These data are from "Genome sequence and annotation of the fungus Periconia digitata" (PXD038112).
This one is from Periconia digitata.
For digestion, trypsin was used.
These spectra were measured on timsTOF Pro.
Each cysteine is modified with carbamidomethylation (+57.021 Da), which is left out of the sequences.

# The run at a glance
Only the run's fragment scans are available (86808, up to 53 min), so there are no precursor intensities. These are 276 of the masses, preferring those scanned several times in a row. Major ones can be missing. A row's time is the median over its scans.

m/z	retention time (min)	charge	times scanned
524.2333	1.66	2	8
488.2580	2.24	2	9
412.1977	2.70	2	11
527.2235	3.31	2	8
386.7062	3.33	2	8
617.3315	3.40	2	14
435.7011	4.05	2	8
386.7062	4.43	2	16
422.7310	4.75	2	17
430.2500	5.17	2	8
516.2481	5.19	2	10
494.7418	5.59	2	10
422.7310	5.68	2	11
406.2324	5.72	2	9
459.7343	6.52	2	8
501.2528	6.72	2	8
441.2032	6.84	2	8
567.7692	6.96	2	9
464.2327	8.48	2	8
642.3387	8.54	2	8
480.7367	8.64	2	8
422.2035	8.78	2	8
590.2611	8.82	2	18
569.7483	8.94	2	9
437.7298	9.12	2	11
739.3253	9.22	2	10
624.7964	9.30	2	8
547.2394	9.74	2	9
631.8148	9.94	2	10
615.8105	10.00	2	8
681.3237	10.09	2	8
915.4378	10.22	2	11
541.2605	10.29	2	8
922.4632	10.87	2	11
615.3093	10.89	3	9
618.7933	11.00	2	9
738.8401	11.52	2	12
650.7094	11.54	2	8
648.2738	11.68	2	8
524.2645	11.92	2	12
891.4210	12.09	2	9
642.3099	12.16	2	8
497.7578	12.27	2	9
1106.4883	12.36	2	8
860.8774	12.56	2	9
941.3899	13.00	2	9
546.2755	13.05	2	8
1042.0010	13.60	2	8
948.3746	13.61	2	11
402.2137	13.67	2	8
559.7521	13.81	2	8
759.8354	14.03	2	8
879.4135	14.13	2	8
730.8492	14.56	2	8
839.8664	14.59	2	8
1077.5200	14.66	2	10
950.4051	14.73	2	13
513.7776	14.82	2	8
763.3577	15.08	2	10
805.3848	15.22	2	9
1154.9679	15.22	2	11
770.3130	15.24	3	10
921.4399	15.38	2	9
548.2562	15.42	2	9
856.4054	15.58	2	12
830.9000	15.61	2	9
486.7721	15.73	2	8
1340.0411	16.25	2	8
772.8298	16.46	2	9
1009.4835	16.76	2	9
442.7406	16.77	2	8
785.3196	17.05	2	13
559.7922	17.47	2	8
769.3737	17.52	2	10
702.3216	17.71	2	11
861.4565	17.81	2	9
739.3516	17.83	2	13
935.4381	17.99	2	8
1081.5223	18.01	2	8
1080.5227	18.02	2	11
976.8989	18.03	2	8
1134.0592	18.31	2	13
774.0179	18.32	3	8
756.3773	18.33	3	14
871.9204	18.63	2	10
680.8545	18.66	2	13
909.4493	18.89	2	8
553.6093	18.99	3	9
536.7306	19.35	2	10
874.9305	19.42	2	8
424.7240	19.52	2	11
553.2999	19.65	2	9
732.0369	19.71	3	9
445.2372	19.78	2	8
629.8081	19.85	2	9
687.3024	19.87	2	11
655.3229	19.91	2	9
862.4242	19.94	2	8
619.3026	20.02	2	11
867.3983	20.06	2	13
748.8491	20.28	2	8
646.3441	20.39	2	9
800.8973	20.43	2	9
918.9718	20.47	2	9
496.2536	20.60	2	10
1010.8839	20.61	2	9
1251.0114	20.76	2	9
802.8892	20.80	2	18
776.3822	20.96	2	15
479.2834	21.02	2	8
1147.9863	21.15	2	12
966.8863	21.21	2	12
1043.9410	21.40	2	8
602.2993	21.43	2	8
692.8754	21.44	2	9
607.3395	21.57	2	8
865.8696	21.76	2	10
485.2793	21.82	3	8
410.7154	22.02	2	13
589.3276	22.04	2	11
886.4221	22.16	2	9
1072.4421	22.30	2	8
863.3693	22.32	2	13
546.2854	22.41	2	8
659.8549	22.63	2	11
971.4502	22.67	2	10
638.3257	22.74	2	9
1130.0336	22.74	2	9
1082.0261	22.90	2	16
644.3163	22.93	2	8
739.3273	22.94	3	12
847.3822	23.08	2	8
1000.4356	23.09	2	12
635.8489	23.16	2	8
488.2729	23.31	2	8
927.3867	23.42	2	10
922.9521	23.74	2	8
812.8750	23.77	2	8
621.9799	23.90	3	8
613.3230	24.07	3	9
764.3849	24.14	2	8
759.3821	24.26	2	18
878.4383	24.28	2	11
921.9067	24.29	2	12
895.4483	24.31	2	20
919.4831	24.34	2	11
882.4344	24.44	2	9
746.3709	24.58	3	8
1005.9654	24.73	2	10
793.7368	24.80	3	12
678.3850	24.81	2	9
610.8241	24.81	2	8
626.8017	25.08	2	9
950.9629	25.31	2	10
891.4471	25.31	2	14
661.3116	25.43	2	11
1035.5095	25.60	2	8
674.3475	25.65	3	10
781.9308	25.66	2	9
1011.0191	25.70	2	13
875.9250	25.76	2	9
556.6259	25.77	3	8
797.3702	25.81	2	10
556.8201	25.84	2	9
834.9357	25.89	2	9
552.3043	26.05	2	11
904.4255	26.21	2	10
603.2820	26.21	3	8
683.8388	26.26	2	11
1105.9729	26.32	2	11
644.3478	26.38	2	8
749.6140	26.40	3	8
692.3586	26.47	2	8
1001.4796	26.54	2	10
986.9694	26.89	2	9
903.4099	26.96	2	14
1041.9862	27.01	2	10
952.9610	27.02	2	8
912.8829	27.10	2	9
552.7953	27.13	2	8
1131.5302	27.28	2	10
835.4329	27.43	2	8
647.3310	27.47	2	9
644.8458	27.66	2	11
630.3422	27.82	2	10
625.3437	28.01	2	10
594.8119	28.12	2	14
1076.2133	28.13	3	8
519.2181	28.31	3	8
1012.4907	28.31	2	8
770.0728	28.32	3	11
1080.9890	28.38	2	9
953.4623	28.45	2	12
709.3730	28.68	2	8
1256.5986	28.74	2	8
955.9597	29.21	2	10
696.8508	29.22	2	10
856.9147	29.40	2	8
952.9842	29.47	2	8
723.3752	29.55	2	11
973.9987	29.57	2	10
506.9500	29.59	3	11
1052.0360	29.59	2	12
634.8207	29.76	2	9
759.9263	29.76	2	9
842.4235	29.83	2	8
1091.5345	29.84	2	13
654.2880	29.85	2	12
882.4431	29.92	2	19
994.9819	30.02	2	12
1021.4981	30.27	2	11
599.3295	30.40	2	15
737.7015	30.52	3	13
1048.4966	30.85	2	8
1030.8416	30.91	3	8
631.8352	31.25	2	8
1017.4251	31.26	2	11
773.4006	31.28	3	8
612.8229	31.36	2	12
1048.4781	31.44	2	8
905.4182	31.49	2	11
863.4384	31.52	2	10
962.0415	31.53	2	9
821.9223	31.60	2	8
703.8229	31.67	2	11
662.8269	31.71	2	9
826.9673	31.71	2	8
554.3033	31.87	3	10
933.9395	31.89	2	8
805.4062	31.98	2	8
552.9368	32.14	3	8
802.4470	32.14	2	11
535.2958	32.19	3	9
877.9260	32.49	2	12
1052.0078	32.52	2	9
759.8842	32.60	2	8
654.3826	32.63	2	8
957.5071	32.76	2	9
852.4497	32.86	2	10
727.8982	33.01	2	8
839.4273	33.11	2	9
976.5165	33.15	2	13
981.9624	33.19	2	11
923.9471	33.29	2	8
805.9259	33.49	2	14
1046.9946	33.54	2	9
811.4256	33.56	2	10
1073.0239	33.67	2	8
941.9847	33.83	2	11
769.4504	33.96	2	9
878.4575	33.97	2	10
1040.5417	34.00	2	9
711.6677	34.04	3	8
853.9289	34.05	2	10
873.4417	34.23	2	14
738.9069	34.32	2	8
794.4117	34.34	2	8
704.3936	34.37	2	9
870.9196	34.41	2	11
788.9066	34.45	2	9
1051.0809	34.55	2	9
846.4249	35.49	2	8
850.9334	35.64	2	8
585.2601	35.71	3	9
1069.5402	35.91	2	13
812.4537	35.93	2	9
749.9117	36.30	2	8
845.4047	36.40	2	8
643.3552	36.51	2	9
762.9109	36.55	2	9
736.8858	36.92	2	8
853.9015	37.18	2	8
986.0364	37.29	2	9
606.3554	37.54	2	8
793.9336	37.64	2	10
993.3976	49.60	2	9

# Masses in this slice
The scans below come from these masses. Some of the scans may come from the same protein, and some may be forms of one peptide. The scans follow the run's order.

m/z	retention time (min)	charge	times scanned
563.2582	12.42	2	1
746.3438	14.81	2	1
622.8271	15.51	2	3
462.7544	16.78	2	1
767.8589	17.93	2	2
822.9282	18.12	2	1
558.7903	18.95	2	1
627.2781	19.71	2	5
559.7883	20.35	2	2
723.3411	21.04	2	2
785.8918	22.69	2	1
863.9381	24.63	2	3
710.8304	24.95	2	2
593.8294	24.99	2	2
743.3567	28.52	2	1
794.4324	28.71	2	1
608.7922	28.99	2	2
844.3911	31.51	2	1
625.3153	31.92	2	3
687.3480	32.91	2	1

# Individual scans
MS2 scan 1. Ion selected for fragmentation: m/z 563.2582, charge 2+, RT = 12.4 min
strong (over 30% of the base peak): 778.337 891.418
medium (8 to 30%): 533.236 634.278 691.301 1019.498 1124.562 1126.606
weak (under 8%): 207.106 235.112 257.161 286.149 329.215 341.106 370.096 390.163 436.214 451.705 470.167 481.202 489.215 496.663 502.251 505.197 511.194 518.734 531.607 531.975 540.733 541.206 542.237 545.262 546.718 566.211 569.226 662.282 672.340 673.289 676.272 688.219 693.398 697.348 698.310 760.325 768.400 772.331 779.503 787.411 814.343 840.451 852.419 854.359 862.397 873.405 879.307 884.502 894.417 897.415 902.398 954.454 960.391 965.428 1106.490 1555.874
Peptide candidates:
1) AYLSGTPECK (very strong, 99%)
Protein: MHD domain-containing protein (PDIGIT_LOCUS6993, A0A9W4UFG9)
Fragment annotation: b2 (235.112) | y9-H2O 2+ (518.734) | y4 (533.236) | y5 (634.278) | b7-H2O (672.340) | y6-H2O (673.289) | y6 (691.301) | y7-H2O (760.325) | y7 (778.337) | y8-H2O (873.405) | y8 (891.418)

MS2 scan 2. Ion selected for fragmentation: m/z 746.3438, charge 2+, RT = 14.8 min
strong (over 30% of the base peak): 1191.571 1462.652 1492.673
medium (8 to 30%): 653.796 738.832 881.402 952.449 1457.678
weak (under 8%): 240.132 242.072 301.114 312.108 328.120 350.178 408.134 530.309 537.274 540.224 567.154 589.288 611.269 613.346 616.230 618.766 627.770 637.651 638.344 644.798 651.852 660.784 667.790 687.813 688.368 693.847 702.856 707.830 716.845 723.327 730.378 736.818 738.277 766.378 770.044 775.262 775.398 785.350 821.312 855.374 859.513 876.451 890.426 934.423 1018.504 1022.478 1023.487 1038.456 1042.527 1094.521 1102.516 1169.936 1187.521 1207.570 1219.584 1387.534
Peptide candidates:
1) NADPAAADQTFSQR (very strong, 99%)
Protein: Myosin-1 (PDIGIT_LOCUS4519, A0A9W4XK58)
Fragment annotation: internal-PAA (240.132) | b3 (301.114) | y4 (537.274) | b7 (611.269) | y12-H2O 2+ (644.798) | y12 2+ (653.796) | y6 (766.378) | y7 (881.402) | y8-H2O (934.423) | y8 (952.449) | y9 (1023.487) | y10 (1094.521) | y11 (1191.571)

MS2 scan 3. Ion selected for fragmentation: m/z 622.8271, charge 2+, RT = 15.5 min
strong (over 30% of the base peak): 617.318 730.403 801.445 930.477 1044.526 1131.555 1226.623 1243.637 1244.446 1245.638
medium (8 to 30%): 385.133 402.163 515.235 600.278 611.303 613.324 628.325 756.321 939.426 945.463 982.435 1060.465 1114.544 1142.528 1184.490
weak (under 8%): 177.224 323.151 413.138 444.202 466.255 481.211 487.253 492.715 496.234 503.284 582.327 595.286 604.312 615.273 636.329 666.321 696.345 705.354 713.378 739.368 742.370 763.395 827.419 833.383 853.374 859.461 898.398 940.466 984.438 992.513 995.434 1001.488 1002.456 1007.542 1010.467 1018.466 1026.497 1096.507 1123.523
Peptide candidates:
1) ISNEAINENLK (very strong, 99%)
Protein: Myosin-1 (PDIGIT_LOCUS4519, A0A9W4XK58)
Fragment annotation: b4 (444.202) | y4 (503.284) | b5 (515.235) | b6-NH3 (611.303) | y5 (617.318) | b6 (628.325) | y6-NH3 (713.378) | y6 (730.403) | b7 (742.370) | y7 (801.445) | y8 (930.477) | y9-H2O (1026.497) | y9 (1044.526) | y10-NH3 (1114.544) | y10 (1131.555)

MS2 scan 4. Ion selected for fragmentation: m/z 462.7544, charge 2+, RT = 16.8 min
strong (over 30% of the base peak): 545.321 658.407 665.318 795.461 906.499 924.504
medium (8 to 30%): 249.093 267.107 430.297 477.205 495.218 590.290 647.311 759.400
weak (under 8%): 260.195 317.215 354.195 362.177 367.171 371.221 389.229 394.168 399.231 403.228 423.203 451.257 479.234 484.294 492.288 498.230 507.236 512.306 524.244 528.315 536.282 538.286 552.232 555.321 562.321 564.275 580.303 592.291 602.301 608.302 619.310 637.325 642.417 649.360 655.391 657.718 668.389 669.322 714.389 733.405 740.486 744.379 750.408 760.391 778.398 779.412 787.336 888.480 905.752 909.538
Peptide candidates:
1) HEDLLGLK (very weak, 20%)
2) HEDLLLGK (very weak, 10%)
Fragment annotation (first sequence): b2-H2O (249.093) | y2 (260.195) | b2 (267.107) | y3 (317.215) | y4 (430.297) | b4-H2O (477.205) | b4 (495.218) | a5 (580.303) | b5-H2O (590.290) | b5 (608.302) | a6 (637.325) | b6-H2O (647.311) | y6 (658.407) | b6 (665.318) | a7 (750.408) | b7-H2O (760.391) | b7 (778.398) | precursor (924.504)

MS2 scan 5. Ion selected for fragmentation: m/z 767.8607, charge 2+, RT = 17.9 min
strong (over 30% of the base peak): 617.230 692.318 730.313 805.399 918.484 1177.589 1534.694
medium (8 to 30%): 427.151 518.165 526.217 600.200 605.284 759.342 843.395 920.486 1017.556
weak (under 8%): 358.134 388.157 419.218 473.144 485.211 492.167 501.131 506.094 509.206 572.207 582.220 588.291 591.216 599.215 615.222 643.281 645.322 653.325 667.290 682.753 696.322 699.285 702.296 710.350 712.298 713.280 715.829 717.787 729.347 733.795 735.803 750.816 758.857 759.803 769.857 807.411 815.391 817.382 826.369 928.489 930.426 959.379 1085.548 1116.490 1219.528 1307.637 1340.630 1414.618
Peptide candidates:
1) DNQCVIISGESGAGK (very strong, 99%)
Protein: Myosin-1 (PDIGIT_LOCUS4519, A0A9W4XK58)
Fragment annotation: b3 (358.134) | y5 (419.218) | b4-NH3 (501.131) | b4 (518.165) | b5-H2O (599.215) | b5-NH3 (600.200) | y7 (605.284) | b5 (617.230) | y13 2+ (653.325) | y8 (692.318) | y14 2+ (710.350) | b6-H2O (712.298) | b6-NH3 (713.280) | b6 (730.313) | precursor-H2O 2+ (758.857) | precursor-NH3 2+ (759.342) | y9 (805.399) | b7-NH3 (826.369) | b7 (843.395) | y10 (918.484) | b8 (930.426) | y11 (1017.556) | b10 (1116.490) | y12 (1177.589)

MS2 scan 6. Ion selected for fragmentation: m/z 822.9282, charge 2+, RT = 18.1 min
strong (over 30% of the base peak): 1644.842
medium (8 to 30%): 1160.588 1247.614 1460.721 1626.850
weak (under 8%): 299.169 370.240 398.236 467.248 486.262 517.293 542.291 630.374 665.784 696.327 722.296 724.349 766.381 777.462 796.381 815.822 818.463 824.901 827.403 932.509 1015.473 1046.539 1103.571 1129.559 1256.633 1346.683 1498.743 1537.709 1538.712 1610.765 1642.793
Peptide candidates:
1) IANVSGGNNTSIQEIK (very strong, 99%)
Protein: Myosin-1 (PDIGIT_LOCUS4519, A0A9W4XK58)
Fragment annotation: b3 (299.169) | a4 (370.240) | b4 (398.236) | y4 (517.293) | b6 (542.291) | y5 (630.374) | b8-NH3 (696.327) | y15 2+ (766.381) | y7 (818.463) | b9 (827.403) | y8 (932.509) | b11 (1015.473) | y9 (1046.539) | y10 (1103.571) | y11 (1160.588) | y12 (1247.614) | b13 (1256.633) | y13 (1346.683) | y14 (1460.721) | b15 (1498.743) | precursor (1644.842)

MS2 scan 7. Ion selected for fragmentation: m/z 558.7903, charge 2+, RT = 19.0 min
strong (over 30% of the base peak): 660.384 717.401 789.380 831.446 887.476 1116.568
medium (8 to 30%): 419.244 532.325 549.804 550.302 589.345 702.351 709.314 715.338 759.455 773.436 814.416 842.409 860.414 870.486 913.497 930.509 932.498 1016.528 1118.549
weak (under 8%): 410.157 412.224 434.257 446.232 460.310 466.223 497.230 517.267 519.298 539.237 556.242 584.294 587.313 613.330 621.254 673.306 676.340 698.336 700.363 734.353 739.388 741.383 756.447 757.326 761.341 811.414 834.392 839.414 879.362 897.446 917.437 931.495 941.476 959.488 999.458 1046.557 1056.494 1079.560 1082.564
Peptide candidates:
1) ADVNGQIIMR (very strong, 99%)
Protein: MHD domain-containing protein (PDIGIT_LOCUS6993, A0A9W4UFG9)
Fragment annotation: y3 (419.244) | y4 (532.325) | y5 (660.384) | b7 (698.336) | y6 (717.401) | b8 (811.414) | y7-NH3 (814.416) | y7 (831.446) | y8-NH3 (913.497) | y8 (930.509)

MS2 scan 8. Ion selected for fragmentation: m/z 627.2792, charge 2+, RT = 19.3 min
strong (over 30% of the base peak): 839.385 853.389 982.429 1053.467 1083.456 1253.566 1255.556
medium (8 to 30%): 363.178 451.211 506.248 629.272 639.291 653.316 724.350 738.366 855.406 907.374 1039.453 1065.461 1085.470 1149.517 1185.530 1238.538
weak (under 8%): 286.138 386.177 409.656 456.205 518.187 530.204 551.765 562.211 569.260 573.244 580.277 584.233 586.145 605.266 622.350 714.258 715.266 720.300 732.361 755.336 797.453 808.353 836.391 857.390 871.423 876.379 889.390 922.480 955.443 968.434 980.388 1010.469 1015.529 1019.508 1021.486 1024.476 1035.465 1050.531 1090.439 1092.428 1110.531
Peptide candidates:
1) GLDEDAFGASSGK (very strong, 99%)
Protein: Endoplasmic reticulum-Golgi intermediate compartment protein (PDIGIT_LOCUS5768, A0A9W4UAL2)
Fragment annotation: b3 (286.138) | y6 (506.248) | b5 (530.204) | y7 (653.316) | y8 (724.350) | y9 (839.385) | b9 (876.379) | y10 (968.434) | y11-H2O (1065.461) | y11 (1083.456)
Likely also present: AMAEDVEFSEK (2+, m/z 628.28): b5 (518.187) | y5 (639.291) | y6 (738.366) | y7 (853.389) | y8 (982.429) | y9 (1053.467)

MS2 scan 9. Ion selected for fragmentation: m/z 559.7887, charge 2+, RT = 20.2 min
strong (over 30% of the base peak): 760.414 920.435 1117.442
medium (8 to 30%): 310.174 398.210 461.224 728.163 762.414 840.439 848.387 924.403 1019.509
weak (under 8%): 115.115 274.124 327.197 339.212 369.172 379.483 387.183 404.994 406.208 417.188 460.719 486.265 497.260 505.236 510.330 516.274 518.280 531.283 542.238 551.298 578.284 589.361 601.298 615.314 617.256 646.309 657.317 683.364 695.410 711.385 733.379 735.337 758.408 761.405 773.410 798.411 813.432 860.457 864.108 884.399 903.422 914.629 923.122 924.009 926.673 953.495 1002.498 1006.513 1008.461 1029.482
Peptide candidates:
1) VVCELIEEK (weak, 50%)
Protein: Myosin-1 (PDIGIT_LOCUS4519, A0A9W4XK58), if the peptide is right
Fragment annotation: y3-H2O (387.183) | y7 2+ (460.719) | y4 (518.280) | b5 (601.298) | y6 (760.414) | y7-NH3 (903.422) | y7 (920.435) | y8 (1019.509)

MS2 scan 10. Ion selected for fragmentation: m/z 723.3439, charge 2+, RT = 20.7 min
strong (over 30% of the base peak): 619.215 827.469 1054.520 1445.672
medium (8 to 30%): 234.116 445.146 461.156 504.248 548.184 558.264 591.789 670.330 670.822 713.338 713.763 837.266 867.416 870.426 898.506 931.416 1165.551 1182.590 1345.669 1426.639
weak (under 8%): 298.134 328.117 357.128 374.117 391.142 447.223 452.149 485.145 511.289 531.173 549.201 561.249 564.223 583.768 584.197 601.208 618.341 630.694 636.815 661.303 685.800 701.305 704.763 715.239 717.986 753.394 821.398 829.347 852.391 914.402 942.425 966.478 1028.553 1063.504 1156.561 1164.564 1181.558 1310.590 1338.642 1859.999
Peptide candidates:
1) SSDEEAPLLGGSAGR (strong, 90%)
Protein: DUF1275 domain protein (PDIGIT_LOCUS6682, A0A9W4XIX4)
Fragment annotation: internal-DEE (374.117) | y5 (447.223) | y6 (504.248) | b5 (548.184) | b6-H2O (601.208) | b6 (619.215) | y14-H2O 2+ (670.822) | y9 (827.469) | b8 (829.347) | y10 (898.506) | b9 (942.425) | precursor (1445.672)

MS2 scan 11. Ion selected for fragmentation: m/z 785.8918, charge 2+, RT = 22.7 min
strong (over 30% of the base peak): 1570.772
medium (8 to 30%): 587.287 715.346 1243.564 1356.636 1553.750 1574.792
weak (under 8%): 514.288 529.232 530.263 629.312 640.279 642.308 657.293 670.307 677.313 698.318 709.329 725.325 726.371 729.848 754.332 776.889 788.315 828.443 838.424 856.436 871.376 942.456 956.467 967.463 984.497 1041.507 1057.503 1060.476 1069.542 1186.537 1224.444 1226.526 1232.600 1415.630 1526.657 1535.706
Peptide candidates:
1) LTLGEDNLQGPSGNR (very strong, 99%)
Protein: MHD domain-containing protein (PDIGIT_LOCUS6993, A0A9W4UFG9)
Fragment annotation: b5 (514.288) | y5 (530.263) | y6 (587.287) | b6 (629.312) | y13-NH3 2+ (670.307) | y7-NH3 (698.318) | y7 (715.346) | precursor-H2O 2+ (776.889) | y8 (828.443) | b8-H2O (838.424) | b8 (856.436) | b9-NH3 (967.463) | b9 (984.497) | b10 (1041.507) | y10 (1057.503) | y11 (1186.537) | y12-NH3 (1226.526) | y12 (1243.564) | y13 (1356.636) | precursor (1570.772)

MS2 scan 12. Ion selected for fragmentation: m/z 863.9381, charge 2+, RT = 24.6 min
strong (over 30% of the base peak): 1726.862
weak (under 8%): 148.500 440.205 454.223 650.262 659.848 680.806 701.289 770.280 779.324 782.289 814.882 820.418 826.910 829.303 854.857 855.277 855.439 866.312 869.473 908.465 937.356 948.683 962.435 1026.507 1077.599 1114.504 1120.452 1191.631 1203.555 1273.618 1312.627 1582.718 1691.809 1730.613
Peptide candidates:
1) SATEFNEPNVLHQIK (strong, 90%)
Protein: Myosin-1 (PDIGIT_LOCUS4519, A0A9W4XK58)
Fragment annotation: b7 (779.324) | y14 2+ (820.418) | precursor-NH3 2+ (855.439) | y9 (1077.599) | y10 (1191.631)

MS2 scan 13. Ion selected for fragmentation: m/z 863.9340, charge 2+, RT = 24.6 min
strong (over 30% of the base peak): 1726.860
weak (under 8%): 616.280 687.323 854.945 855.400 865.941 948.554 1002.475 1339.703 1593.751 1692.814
Peptide candidates:
1) SATEFNEPNVLHQIK (weak, 60%)
Protein: Myosin-1 (PDIGIT_LOCUS4519, A0A9W4XK58), if the peptide is right
Fragment annotation: precursor-H2O 2+ (854.945) | y8 (948.554)

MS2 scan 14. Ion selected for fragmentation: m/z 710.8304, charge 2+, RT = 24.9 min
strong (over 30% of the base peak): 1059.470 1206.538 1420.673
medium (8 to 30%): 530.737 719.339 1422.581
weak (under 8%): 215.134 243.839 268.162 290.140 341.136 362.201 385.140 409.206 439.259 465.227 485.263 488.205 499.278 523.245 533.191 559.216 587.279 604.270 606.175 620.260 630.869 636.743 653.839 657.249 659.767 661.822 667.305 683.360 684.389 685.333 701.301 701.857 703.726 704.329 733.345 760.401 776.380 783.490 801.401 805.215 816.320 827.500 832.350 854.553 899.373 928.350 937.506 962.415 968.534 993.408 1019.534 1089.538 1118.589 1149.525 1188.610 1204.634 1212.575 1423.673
Peptide candidates:
1) TLFPDQVNTDDR (moderate, 75%)
Protein: Myosin-1 (PDIGIT_LOCUS4519, A0A9W4XK58), if the peptide is right
Fragment annotation: b3 (362.201) | y4-H2O (488.205) | y5 (620.260) | y6 (719.339) | b7 (801.401) | y8 (962.415) | y9 (1059.470) | y10 (1206.538) | precursor (1420.673)

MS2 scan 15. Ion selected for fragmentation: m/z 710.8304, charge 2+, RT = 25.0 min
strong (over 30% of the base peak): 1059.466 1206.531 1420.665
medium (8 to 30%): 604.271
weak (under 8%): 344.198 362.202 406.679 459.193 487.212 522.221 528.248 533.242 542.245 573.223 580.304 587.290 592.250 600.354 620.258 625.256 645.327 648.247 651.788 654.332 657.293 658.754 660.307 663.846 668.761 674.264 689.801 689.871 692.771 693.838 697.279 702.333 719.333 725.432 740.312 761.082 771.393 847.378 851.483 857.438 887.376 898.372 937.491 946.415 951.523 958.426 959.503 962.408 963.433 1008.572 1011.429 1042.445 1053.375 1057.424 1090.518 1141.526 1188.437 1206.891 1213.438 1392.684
Peptide candidates:
1) TLFPDQVNTDDR (very strong, 99%)
Protein: Myosin-1 (PDIGIT_LOCUS4519, A0A9W4XK58)
Fragment annotation: b3-H2O (344.198) | b3 (362.202) | y5 (620.258) | y11-NH3 2+ (651.788) | y11 2+ (660.307) | b6 (702.333) | y6 (719.333) | y7 (847.378) | y8 (962.408) | y9-NH3 (1042.445) | y9 (1059.466) | y10 (1206.531) | precursor (1420.665)

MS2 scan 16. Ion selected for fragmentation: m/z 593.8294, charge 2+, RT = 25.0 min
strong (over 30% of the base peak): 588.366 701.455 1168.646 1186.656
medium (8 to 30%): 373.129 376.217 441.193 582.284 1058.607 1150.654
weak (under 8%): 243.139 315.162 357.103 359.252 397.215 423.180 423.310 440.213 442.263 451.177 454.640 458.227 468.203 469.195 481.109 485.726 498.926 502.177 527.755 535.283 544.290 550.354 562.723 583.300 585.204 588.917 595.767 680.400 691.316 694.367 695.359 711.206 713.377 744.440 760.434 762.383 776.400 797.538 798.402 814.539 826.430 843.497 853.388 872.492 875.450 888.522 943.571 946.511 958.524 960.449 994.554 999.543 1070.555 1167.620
Peptide candidates:
1) QDEIILVTQK (very strong, 99%)
Protein: Myosin-1 (PDIGIT_LOCUS4519, A0A9W4XK58)
Fragment annotation: b3 (373.129) | y3 (376.217) | internal-LVTQ (442.263) | b4-H2O (468.203) | b4-NH3 (469.195) | b5-NH3 (582.284) | y5 (588.366) | b6-H2O (694.367) | b6-NH3 (695.359) | y6 (701.455) | y7 (814.539) | y8 (943.571) | y9 (1058.607) | precursor (1186.656)

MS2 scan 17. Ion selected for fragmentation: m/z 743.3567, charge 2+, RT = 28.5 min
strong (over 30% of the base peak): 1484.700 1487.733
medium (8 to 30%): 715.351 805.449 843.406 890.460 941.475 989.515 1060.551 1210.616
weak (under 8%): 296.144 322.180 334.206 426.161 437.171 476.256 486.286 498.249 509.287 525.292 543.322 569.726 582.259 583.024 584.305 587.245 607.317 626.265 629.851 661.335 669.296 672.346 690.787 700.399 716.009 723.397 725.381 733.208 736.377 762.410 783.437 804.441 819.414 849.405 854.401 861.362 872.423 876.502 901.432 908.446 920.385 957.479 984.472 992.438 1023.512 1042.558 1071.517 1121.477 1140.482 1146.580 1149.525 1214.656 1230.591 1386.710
Peptide candidates:
1) YDFAGQSAGELSIK (weak, 50%)
Protein: Myosin-1 (PDIGIT_LOCUS4519, A0A9W4XK58), if the peptide is right
Fragment annotation: b3 (426.161) | y7-NH3 (700.399) | y8 (804.441) | y10 (989.515) | y11-H2O (1042.558) | y11 (1060.551) | b11-H2O (1121.477)

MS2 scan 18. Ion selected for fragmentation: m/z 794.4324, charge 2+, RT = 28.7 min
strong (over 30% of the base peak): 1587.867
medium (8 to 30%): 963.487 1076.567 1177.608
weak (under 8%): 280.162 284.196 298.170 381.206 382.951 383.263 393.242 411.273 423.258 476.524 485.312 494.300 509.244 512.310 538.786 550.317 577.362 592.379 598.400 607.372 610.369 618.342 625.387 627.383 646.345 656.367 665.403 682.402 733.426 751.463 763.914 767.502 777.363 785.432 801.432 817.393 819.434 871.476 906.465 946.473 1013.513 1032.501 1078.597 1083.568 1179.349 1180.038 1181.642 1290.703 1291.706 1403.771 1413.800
Peptide candidates:
1) SPILTLGSTTFSHVK (very strong, 99%)
Protein: MHD domain-containing protein (PDIGIT_LOCUS6993, A0A9W4UFG9)
Fragment annotation: b3-H2O (280.162) | b3 (298.170) | b4-H2O (393.242) | b5-H2O (494.300) | b5 (512.310) | y10 2+ (538.786) | b6-H2O (607.372) | b6 (625.387) | b7 (682.402) | precursor-H2O 2+ (785.432) | y7-H2O (801.432) | y7 (819.434) | y8 (906.465) | y9-NH3 (946.473) | y9 (963.487) | y10 (1076.567) | y11 (1177.608) | y12 (1290.703) | y12 iso1 (1291.706) | y13 (1403.771) | precursor (1587.867)

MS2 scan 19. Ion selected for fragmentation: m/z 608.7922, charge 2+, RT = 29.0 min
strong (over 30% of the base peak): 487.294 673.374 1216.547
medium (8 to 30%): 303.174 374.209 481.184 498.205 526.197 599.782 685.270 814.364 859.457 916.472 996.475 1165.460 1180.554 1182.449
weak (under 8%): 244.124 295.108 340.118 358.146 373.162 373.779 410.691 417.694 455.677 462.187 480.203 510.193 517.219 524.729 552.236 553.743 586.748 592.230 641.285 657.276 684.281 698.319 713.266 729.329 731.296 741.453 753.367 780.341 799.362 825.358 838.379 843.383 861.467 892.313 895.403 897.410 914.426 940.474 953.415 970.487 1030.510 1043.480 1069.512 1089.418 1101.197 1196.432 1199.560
Peptide candidates:
1) EGNGWWLAQR (very strong, 99%)
Protein: Myosin-1 (PDIGIT_LOCUS4519, A0A9W4XK58)
Fragment annotation: y2 (303.174) | b4-H2O (340.118) | internal-NGW (358.146) | internal-WW (373.162) | y3 (374.209) | y4 (487.294) | b5-H2O (526.197) | precursor-H2O 2+ (599.782) | y5 (673.374) | b6-NH3 (713.266) | b7-H2O (825.358) | b7 (843.383) | y6 (859.457) | b8 (914.426) | y7 (916.472) | y8 (1030.510)

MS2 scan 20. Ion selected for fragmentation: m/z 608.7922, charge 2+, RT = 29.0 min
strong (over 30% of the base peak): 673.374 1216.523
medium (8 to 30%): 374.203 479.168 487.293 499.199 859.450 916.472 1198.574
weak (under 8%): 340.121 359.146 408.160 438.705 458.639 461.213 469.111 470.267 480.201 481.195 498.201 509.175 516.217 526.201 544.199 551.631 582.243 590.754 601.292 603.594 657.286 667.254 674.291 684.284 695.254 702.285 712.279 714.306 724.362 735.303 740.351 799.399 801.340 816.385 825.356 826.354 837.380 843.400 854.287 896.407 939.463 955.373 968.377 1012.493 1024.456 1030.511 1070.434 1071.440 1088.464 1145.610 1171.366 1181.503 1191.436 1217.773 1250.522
Same precursor as scan 19 and at about the same time. The peaks in common include scan 19's y4, y5, y6, y7 and y8.
Peptide candidates:
1) EGNGWWLAQR (very strong, 99%)
Protein: Myosin-1 (PDIGIT_LOCUS4519, A0A9W4XK58)
Fragment annotation: b4-H2O (340.121) | y4-NH3 (470.267) | y4 (487.293) | b5-H2O (526.201) | y5 (673.374) | b6-H2O (712.279) | b7-H2O (825.356) | b7-NH3 (826.354) | y6 (859.450) | b8-H2O (896.407) | y7 (916.472) | b9-H2O (1024.456) | y8 (1030.511)

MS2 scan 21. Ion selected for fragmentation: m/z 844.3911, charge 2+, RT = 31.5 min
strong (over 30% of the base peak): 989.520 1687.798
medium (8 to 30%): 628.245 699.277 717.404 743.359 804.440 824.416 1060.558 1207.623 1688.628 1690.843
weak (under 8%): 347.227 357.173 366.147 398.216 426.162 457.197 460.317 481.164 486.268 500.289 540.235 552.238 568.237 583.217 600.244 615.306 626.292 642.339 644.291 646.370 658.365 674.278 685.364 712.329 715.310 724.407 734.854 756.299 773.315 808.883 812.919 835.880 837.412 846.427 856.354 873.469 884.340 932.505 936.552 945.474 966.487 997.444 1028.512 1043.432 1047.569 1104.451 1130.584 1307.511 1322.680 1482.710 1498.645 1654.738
Peptide candidates:
1) AMYDFAGQSAGELSIK (very strong, 99%)
Protein: Myosin-1 (PDIGIT_LOCUS4519, A0A9W4XK58)
Fragment annotation: y3 (347.227) | b3 (366.147) | internal-YDF (426.162) | y4 (460.317) | a5 (600.244) | b5 (628.245) | y6 (646.370) | b6 (699.277) | y7 (717.404) | y14-NH3 2+ (734.854) | y14 2+ (743.359) | b7 (756.299) | y8 (804.440) | y15 2+ (808.883) | precursor-NH3 2+ (835.880) | y9 (932.505) | y10 (989.520) | y11 (1060.558) | y12 (1207.623) | precursor (1687.798)

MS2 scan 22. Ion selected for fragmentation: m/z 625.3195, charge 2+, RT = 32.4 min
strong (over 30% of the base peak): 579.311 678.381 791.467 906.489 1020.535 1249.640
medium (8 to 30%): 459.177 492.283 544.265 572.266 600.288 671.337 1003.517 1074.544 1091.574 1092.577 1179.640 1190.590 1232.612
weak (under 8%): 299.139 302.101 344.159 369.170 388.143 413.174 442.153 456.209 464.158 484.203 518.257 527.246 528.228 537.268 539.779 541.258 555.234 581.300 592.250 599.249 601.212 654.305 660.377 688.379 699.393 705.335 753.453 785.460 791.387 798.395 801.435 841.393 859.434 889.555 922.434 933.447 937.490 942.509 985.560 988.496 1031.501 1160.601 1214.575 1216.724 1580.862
Peptide candidates:
1) ASANDLVSTLMK (very strong, 99%)
Protein: Myosin-1 (PDIGIT_LOCUS4519, A0A9W4XK58)
Fragment annotation: b4 (344.159) | internal-SAND (388.143) | b5-NH3 (442.153) | b5 (459.177) | y4 (492.283) | b6-NH3 (555.234) | b6 (572.266) | y5 (579.311) | y11-NH3 2+ (581.300) | b7-NH3 (654.305) | y6-H2O (660.377) | b7 (671.337) | y6 (678.381) | y7 (791.467) | b9-H2O (841.393) | y8 (906.489) | y9-NH3 (1003.517) | y9 (1020.535) | y10-NH3 (1074.544) | y10 (1091.574) | y11-H2O (1160.601) | precursor (1249.640)

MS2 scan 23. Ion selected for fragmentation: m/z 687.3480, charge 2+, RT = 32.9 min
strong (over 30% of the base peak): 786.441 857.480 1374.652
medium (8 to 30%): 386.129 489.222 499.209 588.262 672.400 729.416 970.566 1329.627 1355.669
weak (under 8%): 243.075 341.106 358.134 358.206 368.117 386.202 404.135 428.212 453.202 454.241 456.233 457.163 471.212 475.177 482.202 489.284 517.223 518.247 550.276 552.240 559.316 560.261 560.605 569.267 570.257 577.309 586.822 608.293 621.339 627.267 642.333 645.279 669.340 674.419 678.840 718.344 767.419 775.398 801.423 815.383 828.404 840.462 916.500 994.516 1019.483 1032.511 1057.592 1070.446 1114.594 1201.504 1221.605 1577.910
Peptide candidates:
1) DSGGSIAGGLAEALR (very strong, 99%)
Protein: Myosin-1 (PDIGIT_LOCUS4519, A0A9W4XK58)
Fragment annotation: b5-H2O (386.129) | b5 (404.135) | b6-H2O (499.209) | b6 (517.223) | y5 (559.316) | a7 (560.261) | y13-H2O 2+ (577.309) | b7 (588.262) | b8-H2O (627.267) | b8 (645.279) | y6 (672.400) | precursor-NH3 2+ (678.840) | y7 (729.416) | y8 (786.441) | b10 (815.383) | y9-NH3 (840.462) | y9 (857.480) | y10 (970.566) | y11 (1057.592)

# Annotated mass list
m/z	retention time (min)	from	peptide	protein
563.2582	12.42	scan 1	AYLSGTPECK	MHD domain-containing protein (A0A9W4UFG9)
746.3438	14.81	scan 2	NADPAAADQTFSQR	Myosin-1 (A0A9W4XK58)
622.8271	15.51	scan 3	ISNEAINENLK	Myosin-1 (A0A9W4XK58)
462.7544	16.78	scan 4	HEDLLGLK (only a guess)	-
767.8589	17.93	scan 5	DNQCVIISGESGAGK	Myosin-1 (A0A9W4XK58)
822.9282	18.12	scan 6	IANVSGGNNTSIQEIK	Myosin-1 (A0A9W4XK58)
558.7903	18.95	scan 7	ADVNGQIIMR	MHD domain-containing protein (A0A9W4UFG9)
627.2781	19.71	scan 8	GLDEDAFGASSGK	Endoplasmic reticulum-Golgi intermediate compartment protein (A0A9W4UAL2)
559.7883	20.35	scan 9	VVCELIEEK (only a guess)	Myosin-1 (A0A9W4XK58), if the peptide is right
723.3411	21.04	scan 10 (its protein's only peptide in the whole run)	SSDEEAPLLGGSAGR	DUF1275 domain protein (A0A9W4XIX4) (rests on one peptide)
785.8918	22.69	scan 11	LTLGEDNLQGPSGNR	MHD domain-containing protein (A0A9W4UFG9)
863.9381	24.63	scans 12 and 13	SATEFNEPNVLHQIK	Myosin-1 (A0A9W4XK58)
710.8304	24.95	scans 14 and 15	TLFPDQVNTDDR	Myosin-1 (A0A9W4XK58)
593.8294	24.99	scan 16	QDEIILVTQK	Myosin-1 (A0A9W4XK58)
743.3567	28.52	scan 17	YDFAGQSAGELSIK (only a guess)	Myosin-1 (A0A9W4XK58), if the peptide is right
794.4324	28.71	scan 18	SPILTLGSTTFSHVK	MHD domain-containing protein (A0A9W4UFG9)
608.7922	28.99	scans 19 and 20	EGNGWWLAQR	Myosin-1 (A0A9W4XK58)
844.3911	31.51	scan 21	AMYDFAGQSAGELSIK	Myosin-1 (A0A9W4XK58)
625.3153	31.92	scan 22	ASANDLVSTLMK	Myosin-1 (A0A9W4XK58)
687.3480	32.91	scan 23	DSGGSIAGGLAEALR	Myosin-1 (A0A9W4XK58)

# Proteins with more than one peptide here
- Scans 1, 7, 11 and 18: 4 peptides of MHD domain-containing protein (PDIGIT_LOCUS6993, A0A9W4UFG9). These scans cover residues 44-58, 192-211 and 218-232 of its 435 residues.
- Scans 2, 3, 5, 6, 12, 15, 16, 19, 20, 21, 22 and 23: 11 peptides of Myosin-1 (PDIGIT_LOCUS4519, A0A9W4XK58). These scans cover residues 47-57, 121-135, 146-161, 491-504, 563-574, 586-597, 613-627, 1064-1099 and 1172-1186 of its 1202 residues. Scans 9, 13, 14 and 17 may belong here too.